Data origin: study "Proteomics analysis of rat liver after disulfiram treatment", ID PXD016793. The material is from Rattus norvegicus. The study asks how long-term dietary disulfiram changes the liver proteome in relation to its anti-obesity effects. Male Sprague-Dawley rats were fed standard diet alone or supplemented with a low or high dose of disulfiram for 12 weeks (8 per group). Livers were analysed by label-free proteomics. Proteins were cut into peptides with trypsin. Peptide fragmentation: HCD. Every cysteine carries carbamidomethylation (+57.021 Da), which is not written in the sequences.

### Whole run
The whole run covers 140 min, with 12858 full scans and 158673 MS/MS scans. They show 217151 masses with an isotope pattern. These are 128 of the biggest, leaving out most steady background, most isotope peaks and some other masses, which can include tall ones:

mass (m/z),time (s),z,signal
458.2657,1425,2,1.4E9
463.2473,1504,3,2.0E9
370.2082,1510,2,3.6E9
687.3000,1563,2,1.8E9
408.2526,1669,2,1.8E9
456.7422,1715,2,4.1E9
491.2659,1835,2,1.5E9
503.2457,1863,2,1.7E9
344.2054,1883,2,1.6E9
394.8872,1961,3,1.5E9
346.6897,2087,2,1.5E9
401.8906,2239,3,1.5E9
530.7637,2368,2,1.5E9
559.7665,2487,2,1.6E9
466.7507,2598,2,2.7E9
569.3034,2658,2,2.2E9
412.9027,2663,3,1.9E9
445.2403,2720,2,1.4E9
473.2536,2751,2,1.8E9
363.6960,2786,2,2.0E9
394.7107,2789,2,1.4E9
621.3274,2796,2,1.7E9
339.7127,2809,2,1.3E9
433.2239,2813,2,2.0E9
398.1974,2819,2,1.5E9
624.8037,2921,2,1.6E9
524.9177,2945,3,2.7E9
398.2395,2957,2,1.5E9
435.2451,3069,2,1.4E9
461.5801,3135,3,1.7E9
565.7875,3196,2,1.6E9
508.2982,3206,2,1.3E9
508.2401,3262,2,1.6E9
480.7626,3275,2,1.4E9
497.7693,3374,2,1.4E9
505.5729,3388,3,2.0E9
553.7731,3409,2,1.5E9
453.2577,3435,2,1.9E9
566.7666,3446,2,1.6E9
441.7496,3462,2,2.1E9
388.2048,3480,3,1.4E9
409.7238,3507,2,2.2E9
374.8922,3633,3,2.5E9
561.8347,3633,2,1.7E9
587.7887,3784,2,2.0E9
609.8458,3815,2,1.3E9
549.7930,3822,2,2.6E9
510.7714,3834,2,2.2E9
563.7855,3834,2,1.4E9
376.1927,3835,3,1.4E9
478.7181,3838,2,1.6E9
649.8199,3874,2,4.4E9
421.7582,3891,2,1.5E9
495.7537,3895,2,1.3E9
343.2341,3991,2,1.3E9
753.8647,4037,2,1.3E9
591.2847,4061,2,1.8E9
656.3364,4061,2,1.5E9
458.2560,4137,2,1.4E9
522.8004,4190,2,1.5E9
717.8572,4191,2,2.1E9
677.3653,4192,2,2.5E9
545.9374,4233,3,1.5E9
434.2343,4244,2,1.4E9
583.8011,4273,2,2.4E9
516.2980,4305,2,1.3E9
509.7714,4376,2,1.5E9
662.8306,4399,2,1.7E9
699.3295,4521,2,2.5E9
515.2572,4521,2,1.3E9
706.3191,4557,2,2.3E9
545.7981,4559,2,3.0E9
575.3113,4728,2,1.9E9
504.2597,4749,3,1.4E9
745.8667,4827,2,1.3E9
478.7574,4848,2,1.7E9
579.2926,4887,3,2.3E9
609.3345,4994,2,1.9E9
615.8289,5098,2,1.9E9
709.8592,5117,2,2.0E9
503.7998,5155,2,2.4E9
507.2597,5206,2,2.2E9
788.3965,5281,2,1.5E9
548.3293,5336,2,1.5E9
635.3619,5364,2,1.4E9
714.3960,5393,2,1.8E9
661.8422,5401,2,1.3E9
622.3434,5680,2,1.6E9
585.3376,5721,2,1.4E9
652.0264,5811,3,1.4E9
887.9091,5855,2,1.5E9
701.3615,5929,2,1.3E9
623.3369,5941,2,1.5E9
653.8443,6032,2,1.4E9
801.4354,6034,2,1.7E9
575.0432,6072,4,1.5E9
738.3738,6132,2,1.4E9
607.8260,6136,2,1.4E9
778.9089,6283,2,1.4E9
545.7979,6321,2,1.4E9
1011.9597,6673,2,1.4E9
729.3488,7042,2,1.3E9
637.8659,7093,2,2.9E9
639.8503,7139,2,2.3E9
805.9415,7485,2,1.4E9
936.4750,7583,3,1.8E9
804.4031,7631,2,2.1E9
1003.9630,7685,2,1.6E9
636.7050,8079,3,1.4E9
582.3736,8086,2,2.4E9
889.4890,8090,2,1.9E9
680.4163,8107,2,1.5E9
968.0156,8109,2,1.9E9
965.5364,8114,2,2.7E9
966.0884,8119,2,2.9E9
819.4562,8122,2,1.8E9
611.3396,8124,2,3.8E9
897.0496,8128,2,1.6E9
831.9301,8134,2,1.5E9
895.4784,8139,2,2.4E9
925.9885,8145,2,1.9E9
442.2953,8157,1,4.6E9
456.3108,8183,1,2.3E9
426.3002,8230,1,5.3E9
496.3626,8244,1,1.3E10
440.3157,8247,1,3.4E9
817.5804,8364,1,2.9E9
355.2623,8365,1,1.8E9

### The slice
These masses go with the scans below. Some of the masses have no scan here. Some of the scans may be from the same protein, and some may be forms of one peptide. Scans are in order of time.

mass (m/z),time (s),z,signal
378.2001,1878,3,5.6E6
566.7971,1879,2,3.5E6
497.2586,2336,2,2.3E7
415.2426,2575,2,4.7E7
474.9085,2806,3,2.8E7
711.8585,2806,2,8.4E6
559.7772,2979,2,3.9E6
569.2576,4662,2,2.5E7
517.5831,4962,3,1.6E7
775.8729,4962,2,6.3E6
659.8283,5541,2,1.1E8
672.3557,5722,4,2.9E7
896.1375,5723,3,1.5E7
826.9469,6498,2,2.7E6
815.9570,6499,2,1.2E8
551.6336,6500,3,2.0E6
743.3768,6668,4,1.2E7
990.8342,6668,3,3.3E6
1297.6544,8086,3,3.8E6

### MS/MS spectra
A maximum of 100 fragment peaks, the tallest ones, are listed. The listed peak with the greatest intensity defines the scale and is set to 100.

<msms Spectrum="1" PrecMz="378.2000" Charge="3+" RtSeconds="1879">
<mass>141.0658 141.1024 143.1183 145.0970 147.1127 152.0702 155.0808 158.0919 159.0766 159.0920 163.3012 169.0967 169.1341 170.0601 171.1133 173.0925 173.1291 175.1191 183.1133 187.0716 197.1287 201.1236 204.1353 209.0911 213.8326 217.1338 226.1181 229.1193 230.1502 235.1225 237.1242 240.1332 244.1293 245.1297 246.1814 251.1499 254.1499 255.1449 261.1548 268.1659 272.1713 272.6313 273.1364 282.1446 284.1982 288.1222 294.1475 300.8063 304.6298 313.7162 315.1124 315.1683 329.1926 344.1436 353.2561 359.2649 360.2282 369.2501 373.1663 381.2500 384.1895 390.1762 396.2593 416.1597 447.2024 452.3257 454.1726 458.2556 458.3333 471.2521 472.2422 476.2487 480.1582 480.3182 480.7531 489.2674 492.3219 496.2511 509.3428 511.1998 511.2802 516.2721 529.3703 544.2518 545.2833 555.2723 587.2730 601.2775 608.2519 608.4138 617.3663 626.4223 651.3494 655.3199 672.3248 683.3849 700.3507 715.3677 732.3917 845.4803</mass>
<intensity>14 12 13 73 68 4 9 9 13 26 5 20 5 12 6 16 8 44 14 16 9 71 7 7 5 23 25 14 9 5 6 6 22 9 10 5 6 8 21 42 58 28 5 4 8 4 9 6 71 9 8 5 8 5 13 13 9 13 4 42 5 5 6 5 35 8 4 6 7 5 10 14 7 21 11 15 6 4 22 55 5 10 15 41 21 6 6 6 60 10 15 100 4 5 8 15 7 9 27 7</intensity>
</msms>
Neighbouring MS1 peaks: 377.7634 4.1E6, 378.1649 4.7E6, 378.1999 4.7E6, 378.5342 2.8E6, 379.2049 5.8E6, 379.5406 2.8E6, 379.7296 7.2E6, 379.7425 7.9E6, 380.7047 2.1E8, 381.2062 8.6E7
Ions assigned: 147.1127 y1, 261.1548 y2, 360.2282 y3, 489.2674 y4, 617.3663 y5, 732.3917 y6, 845.4803 y7, 480.7531 y8(2+), 516.2721 y9(2+), 173.0925 b2, 288.1222 b3, 244.1293 y2-17, 471.2521 y4-18, 472.2422 y4-17, 715.3677 y6-17, 155.0808 b2-18, 145.0970 a2, 344.1436 internal DLD
Candidate sequences:
  TADLDKEVNK	99%
From: C-1-tetrahydrofolate synthase, cytoplasmic (Mthfd1, P27653)

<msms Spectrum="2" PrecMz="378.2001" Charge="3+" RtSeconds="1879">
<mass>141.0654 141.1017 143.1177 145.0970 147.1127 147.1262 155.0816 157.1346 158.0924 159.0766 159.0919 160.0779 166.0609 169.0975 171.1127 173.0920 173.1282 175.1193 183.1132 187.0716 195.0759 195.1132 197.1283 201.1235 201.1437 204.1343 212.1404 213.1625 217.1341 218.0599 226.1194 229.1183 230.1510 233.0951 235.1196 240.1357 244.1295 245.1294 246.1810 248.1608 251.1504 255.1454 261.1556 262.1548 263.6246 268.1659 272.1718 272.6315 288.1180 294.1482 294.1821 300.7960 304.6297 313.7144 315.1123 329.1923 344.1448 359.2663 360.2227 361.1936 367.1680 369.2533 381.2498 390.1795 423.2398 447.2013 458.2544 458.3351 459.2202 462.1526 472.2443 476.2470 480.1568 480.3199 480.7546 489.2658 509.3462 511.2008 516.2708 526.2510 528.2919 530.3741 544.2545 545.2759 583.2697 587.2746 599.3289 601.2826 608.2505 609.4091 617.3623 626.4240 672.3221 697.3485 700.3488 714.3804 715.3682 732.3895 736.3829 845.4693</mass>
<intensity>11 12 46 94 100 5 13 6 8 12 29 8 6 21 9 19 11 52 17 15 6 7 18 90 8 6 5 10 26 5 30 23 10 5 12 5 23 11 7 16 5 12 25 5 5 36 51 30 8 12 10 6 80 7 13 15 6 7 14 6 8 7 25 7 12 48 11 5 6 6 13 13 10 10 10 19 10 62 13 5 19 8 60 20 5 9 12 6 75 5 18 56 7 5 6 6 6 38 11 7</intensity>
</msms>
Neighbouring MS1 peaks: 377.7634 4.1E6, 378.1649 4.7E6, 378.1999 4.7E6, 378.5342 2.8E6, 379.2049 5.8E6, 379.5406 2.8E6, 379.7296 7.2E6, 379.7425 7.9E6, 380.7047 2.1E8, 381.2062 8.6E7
The same precursor as scan 1 and at about the same time. Shared peaks include that scan's y2, y3, y4, y5, y6, y7, y8(2+) and y9(2+).
Ions assigned: 147.1127 y1, 261.1556 y2, 360.2227 y3, 489.2658 y4, 617.3623 y5, 732.3895 y6, 845.4693 y7, 423.2398 y7(2+), 480.7546 y8(2+), 516.2708 y9(2+), 173.0920 b2, 288.1180 b3, 244.1295 y2-17, 472.2443 y4-17, 714.3804 y6-18, 715.3682 y6-17, 155.0816 b2-18, 145.0970 a2, 344.1448 internal DLD
Candidate sequences:
  TADLDKEVNK	99%
From: C-1-tetrahydrofolate synthase, cytoplasmic (Mthfd1, P27653)

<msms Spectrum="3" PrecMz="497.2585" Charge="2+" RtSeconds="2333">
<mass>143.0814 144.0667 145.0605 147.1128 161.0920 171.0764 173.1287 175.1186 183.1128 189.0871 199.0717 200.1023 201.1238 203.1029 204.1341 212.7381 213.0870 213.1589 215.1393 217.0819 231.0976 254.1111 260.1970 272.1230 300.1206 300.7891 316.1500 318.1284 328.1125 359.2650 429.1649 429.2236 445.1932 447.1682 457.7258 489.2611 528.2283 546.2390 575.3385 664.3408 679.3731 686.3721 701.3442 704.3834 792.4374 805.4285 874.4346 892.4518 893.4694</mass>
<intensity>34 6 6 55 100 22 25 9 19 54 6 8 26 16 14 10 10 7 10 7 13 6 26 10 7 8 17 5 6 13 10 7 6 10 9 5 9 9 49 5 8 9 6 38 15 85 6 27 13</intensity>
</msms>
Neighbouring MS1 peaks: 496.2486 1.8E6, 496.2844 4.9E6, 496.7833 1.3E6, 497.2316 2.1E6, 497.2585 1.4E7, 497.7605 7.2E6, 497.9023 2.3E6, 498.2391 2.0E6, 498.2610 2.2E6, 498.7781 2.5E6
Ions assigned: 147.1128 y1, 260.1970 y2, 359.2650 y3, 575.3385 y5, 704.3834 y6, 805.4285 y7, 189.0871 b2, 686.3721 y6-18, 171.0764 b2-18, 272.1230 b3-18, 161.0920 a2, 199.0717 internal ES-18, 203.1029 internal TE-28, 213.0870 internal TE-18, 213.1589 internal VL, 217.0819 internal ES, 231.0976 internal TE, 300.1206 internal STE-18, 316.1500 internal SEV, 318.1284 internal STE, 445.1932 internal ESEV
Candidate sequences:
  TSTESEVLK	99%
From: C-1-tetrahydrofolate synthase, cytoplasmic (Mthfd1, P27653)

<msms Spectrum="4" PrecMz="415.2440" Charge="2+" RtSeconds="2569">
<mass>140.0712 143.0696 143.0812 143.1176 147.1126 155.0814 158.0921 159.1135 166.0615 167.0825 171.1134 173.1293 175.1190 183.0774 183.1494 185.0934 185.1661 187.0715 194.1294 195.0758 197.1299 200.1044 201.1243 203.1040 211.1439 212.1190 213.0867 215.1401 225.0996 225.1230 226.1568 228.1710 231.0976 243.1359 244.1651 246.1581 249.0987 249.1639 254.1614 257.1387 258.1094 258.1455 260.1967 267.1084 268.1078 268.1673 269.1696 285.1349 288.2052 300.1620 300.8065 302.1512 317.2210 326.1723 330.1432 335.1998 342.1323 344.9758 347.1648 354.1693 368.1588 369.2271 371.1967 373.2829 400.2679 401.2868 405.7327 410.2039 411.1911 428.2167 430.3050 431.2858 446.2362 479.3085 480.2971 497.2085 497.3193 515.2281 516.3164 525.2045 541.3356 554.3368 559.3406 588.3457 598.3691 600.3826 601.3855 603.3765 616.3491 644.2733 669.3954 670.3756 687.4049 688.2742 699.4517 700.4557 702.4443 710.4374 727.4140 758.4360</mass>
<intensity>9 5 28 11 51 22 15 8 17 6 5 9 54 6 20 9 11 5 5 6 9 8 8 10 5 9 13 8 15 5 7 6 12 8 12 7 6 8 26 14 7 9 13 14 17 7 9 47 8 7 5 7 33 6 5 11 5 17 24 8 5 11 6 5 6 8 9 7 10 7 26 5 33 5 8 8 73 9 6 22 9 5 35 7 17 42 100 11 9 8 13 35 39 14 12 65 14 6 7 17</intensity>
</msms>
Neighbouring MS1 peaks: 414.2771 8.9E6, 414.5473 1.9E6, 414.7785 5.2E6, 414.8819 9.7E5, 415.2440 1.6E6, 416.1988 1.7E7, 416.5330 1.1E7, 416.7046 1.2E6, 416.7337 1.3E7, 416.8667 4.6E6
Ions assigned: 147.1126 y1, 260.1967 y2, 317.2210 y3, 430.3050 y4, 559.3406 y5, 687.4049 y6, 758.4360 y7, 143.0812 b2, 541.3356 y5-18, 669.3954 y6-18, 670.3756 y6-17, 335.1998 y6-18(2+), 428.2167 internal QEIG
Candidate sequences:
  AAQEIGIK	50%
  AAQELGIK	50%
From: C-1-tetrahydrofolate synthase, cytoplasmic (Mthfd1, P27653) (or a close relative)

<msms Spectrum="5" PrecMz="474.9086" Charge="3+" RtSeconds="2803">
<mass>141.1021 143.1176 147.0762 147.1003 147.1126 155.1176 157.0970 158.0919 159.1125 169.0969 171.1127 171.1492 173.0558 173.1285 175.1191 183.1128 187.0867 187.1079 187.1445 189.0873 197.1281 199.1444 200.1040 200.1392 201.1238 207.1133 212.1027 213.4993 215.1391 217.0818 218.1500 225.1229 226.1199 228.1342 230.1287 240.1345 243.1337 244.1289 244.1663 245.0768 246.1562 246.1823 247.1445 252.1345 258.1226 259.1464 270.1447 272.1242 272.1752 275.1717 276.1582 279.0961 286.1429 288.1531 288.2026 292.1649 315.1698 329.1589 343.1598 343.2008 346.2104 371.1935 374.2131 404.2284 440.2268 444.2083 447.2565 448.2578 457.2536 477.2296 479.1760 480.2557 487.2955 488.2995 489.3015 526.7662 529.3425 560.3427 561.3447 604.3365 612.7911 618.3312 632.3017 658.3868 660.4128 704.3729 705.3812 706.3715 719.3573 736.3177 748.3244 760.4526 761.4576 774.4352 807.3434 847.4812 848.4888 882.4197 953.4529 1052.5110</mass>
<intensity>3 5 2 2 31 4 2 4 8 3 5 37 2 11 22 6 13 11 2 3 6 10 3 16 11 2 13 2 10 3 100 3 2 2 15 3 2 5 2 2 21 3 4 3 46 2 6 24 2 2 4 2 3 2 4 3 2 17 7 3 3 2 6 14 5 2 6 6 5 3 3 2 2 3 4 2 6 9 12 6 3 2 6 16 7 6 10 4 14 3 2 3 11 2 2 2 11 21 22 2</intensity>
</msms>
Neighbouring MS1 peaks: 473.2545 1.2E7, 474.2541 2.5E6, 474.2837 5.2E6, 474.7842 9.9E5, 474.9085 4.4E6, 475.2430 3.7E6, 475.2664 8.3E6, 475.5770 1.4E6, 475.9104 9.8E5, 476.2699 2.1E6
Ions assigned: 147.1126 y1, 276.1582 y2, 604.3365 y5, 719.3573 y6, 882.4197 y7, 953.4529 y8, 477.2296 y8(2+), 1052.5110 y9, 526.7662 y9(2+), 612.7911 y11(2+), 199.1444 b2, 371.1935 b4, 704.3729 b7, 171.1492 a2, 272.1242 internal VGD, 343.1598 internal GDVA, 444.2083 internal DEAK, 479.1760 internal AYDE
Candidate sequences:
  VVGDVAYDEAKEK	99%
From: C-1-tetrahydrofolate synthase, cytoplasmic (Mthfd1, P27653)
Likely co-fragmented peptide: VSTVLTAQK (2+, m/z 473.78): 187.1079 b2, 275.1717 y2, 288.1531 b3, 346.2104 y3, 447.2565 y4, 560.3427 y5, 760.4526 y7

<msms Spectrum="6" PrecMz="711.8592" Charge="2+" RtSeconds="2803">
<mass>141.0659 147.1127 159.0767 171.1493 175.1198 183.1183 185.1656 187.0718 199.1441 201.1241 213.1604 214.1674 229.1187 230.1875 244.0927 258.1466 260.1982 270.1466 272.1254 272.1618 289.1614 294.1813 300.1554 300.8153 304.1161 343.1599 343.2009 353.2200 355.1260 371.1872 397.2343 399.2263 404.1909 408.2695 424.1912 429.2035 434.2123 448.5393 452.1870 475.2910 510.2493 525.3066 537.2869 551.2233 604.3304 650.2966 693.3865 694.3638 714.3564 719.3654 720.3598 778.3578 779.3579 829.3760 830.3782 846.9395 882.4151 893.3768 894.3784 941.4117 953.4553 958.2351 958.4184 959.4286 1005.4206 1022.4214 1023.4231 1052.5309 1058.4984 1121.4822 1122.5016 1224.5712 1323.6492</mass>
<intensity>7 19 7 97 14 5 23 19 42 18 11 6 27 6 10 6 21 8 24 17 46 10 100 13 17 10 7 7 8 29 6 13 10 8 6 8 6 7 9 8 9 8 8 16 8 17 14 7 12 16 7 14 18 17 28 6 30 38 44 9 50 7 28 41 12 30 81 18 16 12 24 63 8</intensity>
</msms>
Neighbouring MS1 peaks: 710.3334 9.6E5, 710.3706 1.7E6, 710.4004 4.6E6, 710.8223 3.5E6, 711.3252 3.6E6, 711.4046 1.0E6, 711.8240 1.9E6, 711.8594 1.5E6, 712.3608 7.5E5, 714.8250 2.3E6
Same neutral mass as scan 5, at another charge and at about the same time. Shared peaks include scan 5's b2, b4, y1, y5, y6, y7, y8 and y9.
Ions assigned: 147.1127 y1, 475.2910 y4, 604.3304 y5, 719.3654 y6, 882.4151 y7, 953.4553 y8, 1052.5309 y9, 1224.5712 y11, 1323.6492 y12, 199.1441 b2, 371.1872 b4, 258.1466 y2-18, 171.1493 a2, 272.1254 internal VGD, 343.1599 internal GDVA
Candidate sequences:
  VVGDVAYDEAKEK	99%
From: C-1-tetrahydrofolate synthase, cytoplasmic (Mthfd1, P27653)

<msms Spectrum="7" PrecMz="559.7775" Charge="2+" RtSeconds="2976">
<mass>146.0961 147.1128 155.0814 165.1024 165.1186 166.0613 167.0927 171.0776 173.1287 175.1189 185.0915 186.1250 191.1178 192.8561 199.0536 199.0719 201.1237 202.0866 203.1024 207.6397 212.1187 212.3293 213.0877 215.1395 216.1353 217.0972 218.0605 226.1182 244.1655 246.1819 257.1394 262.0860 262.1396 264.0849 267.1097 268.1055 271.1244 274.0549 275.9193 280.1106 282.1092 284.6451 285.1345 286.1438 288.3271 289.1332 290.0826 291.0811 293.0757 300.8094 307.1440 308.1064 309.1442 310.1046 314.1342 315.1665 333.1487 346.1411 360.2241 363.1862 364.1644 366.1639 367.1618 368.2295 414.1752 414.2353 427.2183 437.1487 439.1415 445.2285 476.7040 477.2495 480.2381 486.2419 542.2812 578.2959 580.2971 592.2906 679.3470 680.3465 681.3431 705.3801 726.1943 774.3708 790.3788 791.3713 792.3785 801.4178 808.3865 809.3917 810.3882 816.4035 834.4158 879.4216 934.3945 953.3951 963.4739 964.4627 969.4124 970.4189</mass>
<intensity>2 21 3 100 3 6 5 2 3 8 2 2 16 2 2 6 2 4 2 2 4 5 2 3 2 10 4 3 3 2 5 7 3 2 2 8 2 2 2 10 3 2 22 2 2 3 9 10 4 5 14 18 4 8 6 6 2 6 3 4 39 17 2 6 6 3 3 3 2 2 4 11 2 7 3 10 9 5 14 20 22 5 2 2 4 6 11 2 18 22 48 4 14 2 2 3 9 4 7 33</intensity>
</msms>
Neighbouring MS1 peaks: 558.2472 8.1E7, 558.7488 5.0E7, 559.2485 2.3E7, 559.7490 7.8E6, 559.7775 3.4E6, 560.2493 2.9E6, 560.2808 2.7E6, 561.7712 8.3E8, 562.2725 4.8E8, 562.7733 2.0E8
Ions assigned: 147.1128 y1, 262.1396 y2, 363.1862 y3, 592.2906 y5, 705.3801 y6, 834.4158 y7, 486.2419 y8(2+), 285.1345 b2, 414.1752 b3, 816.4035 y7-18, 257.1394 a2
Candidate sequences:
  FHELTQTDK	90%
From: C-1-tetrahydrofolate synthase, cytoplasmic (Mthfd1, P27653)

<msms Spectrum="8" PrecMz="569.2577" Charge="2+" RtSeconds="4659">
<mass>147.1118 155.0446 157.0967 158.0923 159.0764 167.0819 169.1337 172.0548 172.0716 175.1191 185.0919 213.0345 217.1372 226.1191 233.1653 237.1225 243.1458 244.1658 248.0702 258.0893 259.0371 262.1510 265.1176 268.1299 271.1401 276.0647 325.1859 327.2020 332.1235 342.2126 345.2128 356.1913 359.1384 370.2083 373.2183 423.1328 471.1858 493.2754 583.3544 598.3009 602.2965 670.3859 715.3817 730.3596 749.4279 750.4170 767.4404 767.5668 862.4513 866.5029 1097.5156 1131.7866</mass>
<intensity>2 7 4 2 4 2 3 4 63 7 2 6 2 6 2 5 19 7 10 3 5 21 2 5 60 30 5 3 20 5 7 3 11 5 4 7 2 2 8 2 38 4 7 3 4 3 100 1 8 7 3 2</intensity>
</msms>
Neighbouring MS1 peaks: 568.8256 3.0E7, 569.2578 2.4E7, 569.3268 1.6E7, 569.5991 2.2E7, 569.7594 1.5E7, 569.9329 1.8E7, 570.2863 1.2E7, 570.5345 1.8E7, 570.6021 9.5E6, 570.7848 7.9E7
Ions assigned: 147.1118 y1, 244.1658 y2, 345.2128 y3, 602.2965 y5, 715.3817 y6, 862.4513 y7, 276.0647 b2, 423.1328 b3, 327.2020 y3-18, 248.0702 a2, 359.1384 internal PCT
Candidate sequences:
  DCFIPCTPK	99%
From: C-1-tetrahydrofolate synthase, cytoplasmic (Mthfd1, P27653)

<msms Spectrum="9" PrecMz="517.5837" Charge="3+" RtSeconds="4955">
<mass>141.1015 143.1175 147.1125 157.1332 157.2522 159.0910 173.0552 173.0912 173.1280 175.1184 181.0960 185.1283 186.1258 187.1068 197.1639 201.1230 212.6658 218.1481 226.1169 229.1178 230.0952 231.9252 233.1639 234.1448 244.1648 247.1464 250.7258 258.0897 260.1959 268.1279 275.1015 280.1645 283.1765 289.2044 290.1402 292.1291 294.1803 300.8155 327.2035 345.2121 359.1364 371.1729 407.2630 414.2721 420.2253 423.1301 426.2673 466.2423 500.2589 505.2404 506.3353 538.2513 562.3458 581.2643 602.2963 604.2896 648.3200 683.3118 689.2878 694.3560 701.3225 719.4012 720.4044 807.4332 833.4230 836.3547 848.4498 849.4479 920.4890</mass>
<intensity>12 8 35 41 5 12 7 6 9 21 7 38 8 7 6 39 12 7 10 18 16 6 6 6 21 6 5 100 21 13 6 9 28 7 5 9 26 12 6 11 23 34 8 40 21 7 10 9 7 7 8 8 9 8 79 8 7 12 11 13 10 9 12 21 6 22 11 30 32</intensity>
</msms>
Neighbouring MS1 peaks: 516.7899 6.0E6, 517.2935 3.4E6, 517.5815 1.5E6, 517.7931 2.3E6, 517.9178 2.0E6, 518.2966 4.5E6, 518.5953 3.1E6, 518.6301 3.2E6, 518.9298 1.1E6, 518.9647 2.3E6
Against scan 8, this peptide measures about 413.23 Da heavier. Shared peaks include scan 8's y1, y2, y3 and y5. Moved by the same mass: scan 8's b2 to 689.2878 (b6 here), b3 to 836.3547 (b7 here).
Ions assigned: 147.1125 y1, 244.1648 y2, 345.2121 y3, 505.2404 y4, 602.2963 y5, 173.0552 b2, 689.2878 b6, 836.3547 b7, 327.2035 y3-18, 268.1279 b3-18
Candidate sequences:
  GDLKDCFIPCTPK	99%
From: C-1-tetrahydrofolate synthase, cytoplasmic (Mthfd1, P27653)

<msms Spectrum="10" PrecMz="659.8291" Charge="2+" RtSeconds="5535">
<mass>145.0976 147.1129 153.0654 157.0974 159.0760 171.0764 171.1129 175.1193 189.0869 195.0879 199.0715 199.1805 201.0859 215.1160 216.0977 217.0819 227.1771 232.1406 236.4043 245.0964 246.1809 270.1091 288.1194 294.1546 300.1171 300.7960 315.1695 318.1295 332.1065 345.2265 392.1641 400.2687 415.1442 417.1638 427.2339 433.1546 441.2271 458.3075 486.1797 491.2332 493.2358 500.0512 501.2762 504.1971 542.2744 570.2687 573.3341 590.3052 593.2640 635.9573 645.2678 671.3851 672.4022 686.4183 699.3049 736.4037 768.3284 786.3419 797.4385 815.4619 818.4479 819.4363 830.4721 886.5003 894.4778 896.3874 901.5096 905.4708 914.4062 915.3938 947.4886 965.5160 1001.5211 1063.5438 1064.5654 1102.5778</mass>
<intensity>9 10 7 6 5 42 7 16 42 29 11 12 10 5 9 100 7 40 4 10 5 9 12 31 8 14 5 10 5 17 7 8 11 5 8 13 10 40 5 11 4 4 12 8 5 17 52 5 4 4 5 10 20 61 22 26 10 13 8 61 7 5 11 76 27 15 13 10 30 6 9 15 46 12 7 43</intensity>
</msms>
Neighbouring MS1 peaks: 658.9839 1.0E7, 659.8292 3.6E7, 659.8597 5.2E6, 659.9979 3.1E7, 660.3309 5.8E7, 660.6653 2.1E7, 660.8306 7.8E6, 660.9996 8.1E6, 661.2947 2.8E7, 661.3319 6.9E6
Ions assigned: 175.1193 y1, 232.1406 y2, 345.2265 y3, 458.3075 y4, 573.3341 y5, 686.4183 y6, 815.4619 y7, 886.5003 y8, 1001.5211 y9, 1102.5778 y10, 217.0819 b2, 318.1295 b3, 433.1546 b4, 504.1971 b5, 215.1160 y2-17, 199.0715 b2-18, 300.1171 b3-18, 415.1442 b4-18, 486.1797 b5-18, 189.0869 a2, 171.1129 internal IG, 199.1805 internal LI-28, 201.0859 internal AE, 227.1771 internal LI, 270.1091 internal TDA-18, 288.1194 internal TDA, 332.1065 internal DTD, 417.1638 internal TDAE
Candidate sequences:
  TDTDAELDLIGR	99%
From: a variant or close relative of C-1-tetrahydrofolate synthase, cytoplasmic (Mthfd1, P27653)
Likely co-fragmented peptide: GHVFEESQVAGTPM[Oxidation]FVVK (3+, m/z 660.00): 147.1129 y1, 195.0879 b2, 246.1809 y2, 294.1546 b3, 441.2271 b4, 570.2687 b5, 699.3049 b6, 736.4037 y6, 786.3419 b7, 894.4778 y8, 914.4062 b8, 965.5160 y9

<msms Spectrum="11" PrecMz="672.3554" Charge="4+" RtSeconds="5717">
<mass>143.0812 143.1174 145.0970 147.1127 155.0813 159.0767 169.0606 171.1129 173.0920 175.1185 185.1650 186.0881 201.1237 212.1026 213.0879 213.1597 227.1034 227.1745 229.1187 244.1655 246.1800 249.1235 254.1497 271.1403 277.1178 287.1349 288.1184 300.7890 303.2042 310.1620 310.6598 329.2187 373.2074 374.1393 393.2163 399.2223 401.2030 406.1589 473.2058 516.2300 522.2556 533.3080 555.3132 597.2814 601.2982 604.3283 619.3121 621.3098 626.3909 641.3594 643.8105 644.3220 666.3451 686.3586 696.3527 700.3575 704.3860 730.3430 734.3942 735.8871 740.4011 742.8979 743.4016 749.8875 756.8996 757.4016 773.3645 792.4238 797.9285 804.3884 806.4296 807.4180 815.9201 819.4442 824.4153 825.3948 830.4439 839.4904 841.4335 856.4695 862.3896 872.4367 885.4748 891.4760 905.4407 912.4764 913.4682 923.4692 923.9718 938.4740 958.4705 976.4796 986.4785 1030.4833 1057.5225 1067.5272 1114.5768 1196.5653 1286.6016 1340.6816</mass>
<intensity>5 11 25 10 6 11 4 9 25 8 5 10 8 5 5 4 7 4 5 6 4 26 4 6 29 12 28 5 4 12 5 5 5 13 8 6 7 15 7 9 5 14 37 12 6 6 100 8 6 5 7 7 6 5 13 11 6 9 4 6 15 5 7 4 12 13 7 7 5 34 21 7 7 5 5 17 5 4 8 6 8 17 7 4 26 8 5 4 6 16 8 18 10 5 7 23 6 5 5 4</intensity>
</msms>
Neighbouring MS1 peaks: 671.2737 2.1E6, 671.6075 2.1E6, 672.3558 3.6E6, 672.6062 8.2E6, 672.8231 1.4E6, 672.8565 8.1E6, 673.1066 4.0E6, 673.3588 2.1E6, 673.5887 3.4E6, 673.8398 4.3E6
Relative to scan 2, this peptide measures about 1553.81 Da heavier. Recurring here: scan 2's b2, b3 and y1.
Ions assigned: 147.1127 y1, 246.1800 y2, 393.2163 y3, 522.2556 y4, 619.3121 y5, 310.1620 y5(2+), 804.3884 y7, 905.4407 y8, 976.4796 y9, 173.0920 b2, 288.1184 b3, 401.2030 b4, 516.2300 b5, 644.3220 b6, 773.3645 b7, 872.4367 b8, 986.4785 b9, 1114.5768 b10, 1286.6016 b12, 643.8105 b12(2+), 700.3575 b13(2+), 756.8996 b14(2+), 806.4296 b15(2+), 891.4760 b17(2+), 329.2187 y3-64, 555.3132 y5-64, 601.2982 y5-18, 730.3430 y6-17, 912.4764 y9-64, 958.4705 y9-18, 1057.5225 y10-18, 749.8875 y14-17(2+), 155.0813 b2-18, 797.9285 b15-17(2+), 145.0970 a2, 373.2074 a4, 143.1174 internal VA-28, 159.0767 internal TG, 171.1129 internal VA, 185.1650 internal LV-28, 186.0881 internal GQ, 201.1237 internal DL-28, 213.1597 internal LV, 227.1034 internal PE, 227.1745 internal IL, 229.1187 internal DL, 287.1349 internal TGQ, 374.1393 internal PEM[Oxidation], 399.2223 internal GDIL, 473.2058 internal PEM[Oxidation]V, 757.4016 b14(2+)+i
Candidate sequences:
  TADLDKEVNKGDILVVATGQPEM[Oxidation]VK	99%
From: C-1-tetrahydrofolate synthase, cytoplasmic (Mthfd1, P27653)

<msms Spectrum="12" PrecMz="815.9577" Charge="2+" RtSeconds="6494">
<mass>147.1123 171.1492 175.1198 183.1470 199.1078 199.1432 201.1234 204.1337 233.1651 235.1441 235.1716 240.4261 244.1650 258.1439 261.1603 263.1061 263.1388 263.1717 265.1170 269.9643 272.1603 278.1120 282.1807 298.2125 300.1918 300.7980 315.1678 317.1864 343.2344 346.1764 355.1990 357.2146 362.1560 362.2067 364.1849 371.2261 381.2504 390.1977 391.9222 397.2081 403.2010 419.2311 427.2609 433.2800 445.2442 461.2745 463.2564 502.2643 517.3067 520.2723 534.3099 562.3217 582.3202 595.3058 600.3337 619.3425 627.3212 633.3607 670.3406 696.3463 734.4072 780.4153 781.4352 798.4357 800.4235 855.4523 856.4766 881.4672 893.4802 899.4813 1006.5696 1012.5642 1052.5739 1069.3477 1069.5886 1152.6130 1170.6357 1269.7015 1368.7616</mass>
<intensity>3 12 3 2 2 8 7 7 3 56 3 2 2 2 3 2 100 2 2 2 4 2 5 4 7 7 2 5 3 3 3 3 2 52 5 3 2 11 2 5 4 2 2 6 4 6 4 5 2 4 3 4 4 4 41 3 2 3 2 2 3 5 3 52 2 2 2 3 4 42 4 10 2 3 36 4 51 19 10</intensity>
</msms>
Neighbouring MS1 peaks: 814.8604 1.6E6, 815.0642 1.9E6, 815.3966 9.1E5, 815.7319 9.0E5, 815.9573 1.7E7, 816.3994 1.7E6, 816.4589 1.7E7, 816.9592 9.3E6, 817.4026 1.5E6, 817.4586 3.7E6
Ions assigned: 147.1123 y1, 204.1337 y2, 390.1977 y4, 600.3337 y6, 798.4357 y8, 899.4813 y9, 1012.5642 y10, 1069.5886 y11, 1170.6357 y12, 1269.7015 y13, 1368.7616 y14, 263.1388 b2, 362.2067 b3, 461.2745 b4, 562.3217 b5, 619.3425 b6, 315.1678 y3-18, 582.3202 y6-18, 780.4153 y8-18, 881.4672 y9-18, 1152.6130 y12-18, 235.1441 a2, 433.2800 a4, 171.1492 internal VV-28, 199.1078 internal TP, 199.1432 internal VV, 201.1234 internal VT, 258.1439 internal VTG, 272.1603 internal TGI, 282.1807 internal VVT-18, 298.2125 internal VVV, 300.1918 internal VVT, 357.2146 internal VVTG, 371.2261 internal VTGI, 397.2081 internal TPTP, 595.3058 internal PTPLGE
Candidate sequences:
  YVVVTGITPTPLGEGK	99%
From: C-1-tetrahydrofolate synthase, cytoplasmic (Mthfd1, P27653)
Likely co-fragmented peptide: GGYVLHIGTIYGNLR (2+, m/z 816.95): 175.1198 y1, 278.1120 b3, 627.3212 b6, 893.4802 y8, 1006.5696 y9

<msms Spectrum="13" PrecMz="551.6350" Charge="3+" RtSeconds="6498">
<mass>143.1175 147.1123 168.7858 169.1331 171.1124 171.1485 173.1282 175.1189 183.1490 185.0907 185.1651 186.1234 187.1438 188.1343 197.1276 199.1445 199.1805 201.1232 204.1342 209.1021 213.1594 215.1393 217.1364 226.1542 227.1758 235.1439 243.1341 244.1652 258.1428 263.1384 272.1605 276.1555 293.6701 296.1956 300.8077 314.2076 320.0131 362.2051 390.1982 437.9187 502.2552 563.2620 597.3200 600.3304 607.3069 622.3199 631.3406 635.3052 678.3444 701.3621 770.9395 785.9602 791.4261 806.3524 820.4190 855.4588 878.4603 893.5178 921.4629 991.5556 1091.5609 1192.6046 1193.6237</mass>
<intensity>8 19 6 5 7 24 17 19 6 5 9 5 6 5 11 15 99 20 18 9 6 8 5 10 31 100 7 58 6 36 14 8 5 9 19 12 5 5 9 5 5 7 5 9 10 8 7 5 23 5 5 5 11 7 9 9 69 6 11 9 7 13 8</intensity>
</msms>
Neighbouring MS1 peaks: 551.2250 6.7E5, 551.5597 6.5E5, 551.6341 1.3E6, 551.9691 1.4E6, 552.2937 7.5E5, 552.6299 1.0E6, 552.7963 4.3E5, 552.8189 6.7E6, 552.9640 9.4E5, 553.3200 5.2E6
Relative to scan 12, the neutral mass is about 21.98 Da heavier. Recurring here: that scan's b2, b3, y1 and y2. Shifted by that mass: that scan's y6 to 622.3199, y8 to 820.4190, y9 to 921.4629, y11 to 1091.5609, y12 to 1192.6046.
Ions assigned: 147.1123 y1, 204.1342 y2, 622.3199 y6, 820.4190 y8, 921.4629 y9, 1091.5609 y11, 1192.6046 y12, 263.1384 b2, 362.2051 b3, 186.1234 y2-18, 235.1439 a2, 258.1428 internal VTG, 272.1605 internal TGI
Candidate sequences:
  YVVVTGITPTPLGEGK and a sodium ion in place of a proton (+21.982 Da), position not fixed by the fragments	90%
From: C-1-tetrahydrofolate synthase, cytoplasmic (Mthfd1, P27653)

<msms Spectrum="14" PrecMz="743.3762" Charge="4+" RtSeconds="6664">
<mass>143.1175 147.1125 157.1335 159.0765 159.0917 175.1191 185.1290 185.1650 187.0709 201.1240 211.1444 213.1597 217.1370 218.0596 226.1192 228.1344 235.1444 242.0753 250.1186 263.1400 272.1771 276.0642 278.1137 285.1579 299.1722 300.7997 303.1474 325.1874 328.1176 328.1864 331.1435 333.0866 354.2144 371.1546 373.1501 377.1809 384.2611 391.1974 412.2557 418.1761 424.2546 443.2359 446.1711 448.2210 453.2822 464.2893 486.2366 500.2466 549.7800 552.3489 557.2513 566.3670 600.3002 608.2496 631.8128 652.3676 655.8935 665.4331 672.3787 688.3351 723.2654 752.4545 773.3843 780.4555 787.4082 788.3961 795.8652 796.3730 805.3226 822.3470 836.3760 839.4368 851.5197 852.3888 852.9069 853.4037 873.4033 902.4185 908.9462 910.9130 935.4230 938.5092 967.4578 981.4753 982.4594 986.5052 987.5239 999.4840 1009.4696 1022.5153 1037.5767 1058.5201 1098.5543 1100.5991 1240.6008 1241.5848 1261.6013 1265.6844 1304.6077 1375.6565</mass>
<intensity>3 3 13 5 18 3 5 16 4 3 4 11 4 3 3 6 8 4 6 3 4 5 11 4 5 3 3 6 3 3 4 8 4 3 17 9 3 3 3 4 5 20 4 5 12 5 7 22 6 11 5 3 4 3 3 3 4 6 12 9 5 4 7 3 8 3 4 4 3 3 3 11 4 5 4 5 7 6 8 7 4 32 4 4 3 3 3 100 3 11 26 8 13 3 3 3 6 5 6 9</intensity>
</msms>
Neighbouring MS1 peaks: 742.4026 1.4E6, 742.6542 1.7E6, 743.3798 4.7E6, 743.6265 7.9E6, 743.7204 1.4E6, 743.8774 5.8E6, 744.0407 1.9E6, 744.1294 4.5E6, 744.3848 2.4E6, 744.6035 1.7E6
Ions assigned: 175.1191 y1, 443.2359 y4, 672.3787 y6, 787.4082 y7, 263.1400 y7(3+), 999.4840 y9, 500.2466 y9(2+), 1098.5543 y10, 549.7800 y10(2+), 1261.6013 y11, 1375.6565 y12, 688.3351 y12(2+), 773.3843 y14(2+), 853.4037 y15(2+), 910.9130 y16(2+), 967.4578 y17(2+), 187.0709 b2, 373.1501 b3, 486.2366 b4, 839.4368 b8, 938.5092 b9, 1037.5767 b10, 1265.6844 b12, 986.5052 b18(2+), 981.4753 y9-18, 982.4594 y9-17, 159.0765 a2, 185.1650 internal VI-28, 213.1597 internal VI, 218.0596 internal CG, 226.1192 internal PGA, 228.1344 internal IN, 250.1186 internal NY-28, 276.0642 internal DC, 278.1137 internal NY, 285.1579 internal GIN, 325.1874 internal PGAV, 328.1864 internal VID, 331.1435 internal CGI, 333.0866 internal DCG, 354.2144 internal KPGA, 377.1809 internal NYV, 391.1974 internal INY, 424.2546 internal PGAVV, 446.1711 internal IDCG, 448.2210 internal GINY, 159.0917 imm W
Candidate sequences:
  GEWIKPGAVVIDCGINYVPDDTKPNGR	99%
From: C-1-tetrahydrofolate synthase, cytoplasmic (Mthfd1, P27653)

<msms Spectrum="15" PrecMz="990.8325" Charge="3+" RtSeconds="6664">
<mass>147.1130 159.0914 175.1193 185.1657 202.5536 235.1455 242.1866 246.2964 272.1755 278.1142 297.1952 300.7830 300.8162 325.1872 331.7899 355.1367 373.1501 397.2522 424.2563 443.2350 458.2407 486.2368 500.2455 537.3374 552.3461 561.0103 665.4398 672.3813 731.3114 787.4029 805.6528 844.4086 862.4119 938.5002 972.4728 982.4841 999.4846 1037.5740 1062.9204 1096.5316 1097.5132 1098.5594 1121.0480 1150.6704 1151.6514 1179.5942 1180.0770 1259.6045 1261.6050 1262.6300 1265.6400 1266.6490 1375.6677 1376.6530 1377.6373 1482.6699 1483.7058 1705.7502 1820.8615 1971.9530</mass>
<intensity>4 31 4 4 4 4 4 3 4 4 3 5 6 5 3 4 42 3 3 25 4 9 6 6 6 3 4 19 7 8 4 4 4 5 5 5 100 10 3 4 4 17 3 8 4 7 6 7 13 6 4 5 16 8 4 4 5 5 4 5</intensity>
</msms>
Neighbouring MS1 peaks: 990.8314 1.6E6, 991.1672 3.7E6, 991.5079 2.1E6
The same neutral mass as scan 14, in a different charge state and at about the same time. Recurring here: that scan's y4, y6, y7, y9, y9(2+), y10, y11 and y12.
Ions assigned: 175.1193 y1, 443.2350 y4, 672.3813 y6, 787.4029 y7, 999.4846 y9, 500.2455 y9(2+), 1098.5594 y10, 1261.6050 y11, 1375.6677 y12, 373.1501 b3, 486.2368 b4, 938.5002 b9, 1037.5740 b10, 1150.6704 b11, 844.4086 y15-18(2+), 355.1367 b3-18, 458.2407 a4, 242.1866 internal IK, 278.1142 internal NY, 325.1872 internal PGAV, 424.2563 internal PGAVV, 537.3374 internal PGAVVI, 159.0914 imm W
Candidate sequences:
  GEWIKPGAVVIDCGINYVPDDTKPNGR	99%
From: C-1-tetrahydrofolate synthase, cytoplasmic (Mthfd1, P27653)

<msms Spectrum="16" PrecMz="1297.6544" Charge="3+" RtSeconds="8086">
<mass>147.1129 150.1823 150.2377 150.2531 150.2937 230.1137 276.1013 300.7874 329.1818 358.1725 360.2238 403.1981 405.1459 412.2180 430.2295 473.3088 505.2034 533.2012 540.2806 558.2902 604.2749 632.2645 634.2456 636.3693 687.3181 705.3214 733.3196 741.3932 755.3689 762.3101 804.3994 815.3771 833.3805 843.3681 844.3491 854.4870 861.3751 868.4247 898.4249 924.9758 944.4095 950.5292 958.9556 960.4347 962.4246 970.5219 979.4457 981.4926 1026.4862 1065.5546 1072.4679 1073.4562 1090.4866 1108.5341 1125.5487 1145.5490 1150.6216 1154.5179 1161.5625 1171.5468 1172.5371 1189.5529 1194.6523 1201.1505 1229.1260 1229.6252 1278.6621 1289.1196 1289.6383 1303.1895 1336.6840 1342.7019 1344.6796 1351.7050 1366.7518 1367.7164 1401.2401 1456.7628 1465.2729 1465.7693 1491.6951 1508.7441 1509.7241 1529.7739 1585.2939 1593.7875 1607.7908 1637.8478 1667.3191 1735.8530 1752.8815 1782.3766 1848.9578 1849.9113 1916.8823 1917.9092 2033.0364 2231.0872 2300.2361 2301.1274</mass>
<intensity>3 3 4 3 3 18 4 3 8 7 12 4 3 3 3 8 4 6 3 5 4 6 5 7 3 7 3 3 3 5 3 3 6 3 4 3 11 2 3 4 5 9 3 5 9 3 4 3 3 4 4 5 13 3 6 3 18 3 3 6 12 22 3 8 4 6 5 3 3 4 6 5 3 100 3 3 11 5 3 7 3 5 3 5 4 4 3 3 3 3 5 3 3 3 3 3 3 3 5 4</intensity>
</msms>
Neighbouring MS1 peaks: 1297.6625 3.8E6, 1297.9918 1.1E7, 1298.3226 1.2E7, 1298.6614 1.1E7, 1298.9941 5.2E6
Ions assigned: 147.1129 y1, 360.2238 y3, 473.3088 y4, 636.3693 y5, 950.5292 y8, 1065.5546 y9, 1336.6840 y11, 1508.7441 y13, 1607.7908 y14, 804.3994 y14(2+), 1735.8530 y15, 868.4247 y15(2+), 1848.9578 y16, 924.9758 y16(2+), 2033.0364 y18, 2300.2361 y21, 1150.6216 y21(2+), 1201.1505 y22(2+), 1303.1895 y24(2+), 1351.7050 y25(2+), 1401.2401 y26(2+), 1465.2729 y27(2+), 1529.7739 y28(2+), 1667.3191 y30(2+), 230.1137 b2, 329.1818 b3, 430.2295 b4, 558.2902 b5, 705.3214 b6, 833.3805 b7, 962.4246 b8, 1090.4866 b9, 1189.5529 b10, 1491.6951 y13-17, 1342.7019 y25-18(2+), 1456.7628 y27-17(2+), 1585.2939 y29-17(2+), 412.2180 b4-18, 540.2806 b5-18, 687.3181 b6-18, 815.3771 b7-18, 898.4249 b8-64, 944.4095 b8-18, 1026.4862 b9-64, 1072.4679 b9-18, 1073.4562 b9-17, 1125.5487 b10-64, 1171.5468 b10-18, 1172.5371 b10-17, 1161.5625 a10, 276.1013 internal QM[Oxidation], 403.1981 internal PGFT, 405.1459 internal M[Oxidation]QE, 505.2034 internal TQM[Oxidation]Q, 533.2012 internal QM[Oxidation]QE, 1465.7693 y27(2+)+i
Candidate sequences:
  TQVTQM[Oxidation]QEQVPGFTPGLAILQVGDRDDSNLYINVK	99%
From: C-1-tetrahydrofolate synthase, cytoplasmic (Mthfd1, P27653)

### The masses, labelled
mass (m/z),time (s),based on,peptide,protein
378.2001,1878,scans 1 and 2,TADLDKEVNK,Mthfd1
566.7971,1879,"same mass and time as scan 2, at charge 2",TADLDKEVNK,Mthfd1
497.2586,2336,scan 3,TSTESEVLK,Mthfd1
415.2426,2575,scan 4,AAQEIGIK (I or L uncertain),Mthfd1 (or a close relative)
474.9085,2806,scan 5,VVGDVAYDEAKEK,Mthfd1
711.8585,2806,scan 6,VVGDVAYDEAKEK,Mthfd1
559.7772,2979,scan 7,FHELTQTDK,Mthfd1
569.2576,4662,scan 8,DCFIPCTPK,Mthfd1
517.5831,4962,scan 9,GDLKDCFIPCTPK,Mthfd1
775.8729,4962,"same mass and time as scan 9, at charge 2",GDLKDCFIPCTPK,Mthfd1
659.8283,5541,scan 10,TDTDAELDLIGR,a variant or close relative of Mthfd1
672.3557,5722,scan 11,TADLDKEVNKGDILVVATGQPEM[Oxidation]VK,Mthfd1
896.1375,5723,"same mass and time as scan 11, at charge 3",TADLDKEVNKGDILVVATGQPEM[Oxidation]VK,Mthfd1
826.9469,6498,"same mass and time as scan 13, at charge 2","YVVVTGITPTPLGEGK plus a sodium ion in place of a proton (+21.982 Da), site not determined",Mthfd1
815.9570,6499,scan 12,YVVVTGITPTPLGEGK,Mthfd1
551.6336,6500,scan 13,"YVVVTGITPTPLGEGK, carrying a sodium ion in place of a proton (+21.982 Da) at an undetermined site",Mthfd1
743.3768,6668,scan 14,GEWIKPGAVVIDCGINYVPDDTKPNGR,Mthfd1
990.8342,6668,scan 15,GEWIKPGAVVIDCGINYVPDDTKPNGR,Mthfd1
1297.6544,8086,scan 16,TQVTQM[Oxidation]QEQVPGFTPGLAILQVGDRDDSNLYINVK,Mthfd1

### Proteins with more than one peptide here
- Scans 1, 2, 3, 4, 5, 6, 7, 8, 9, 10, 11, 12, 13, 14, 15 and 16: 12 peptides of C-1-tetrahydrofolate synthase, cytoplasmic (Mthfd1, P27653) or of its close relatives.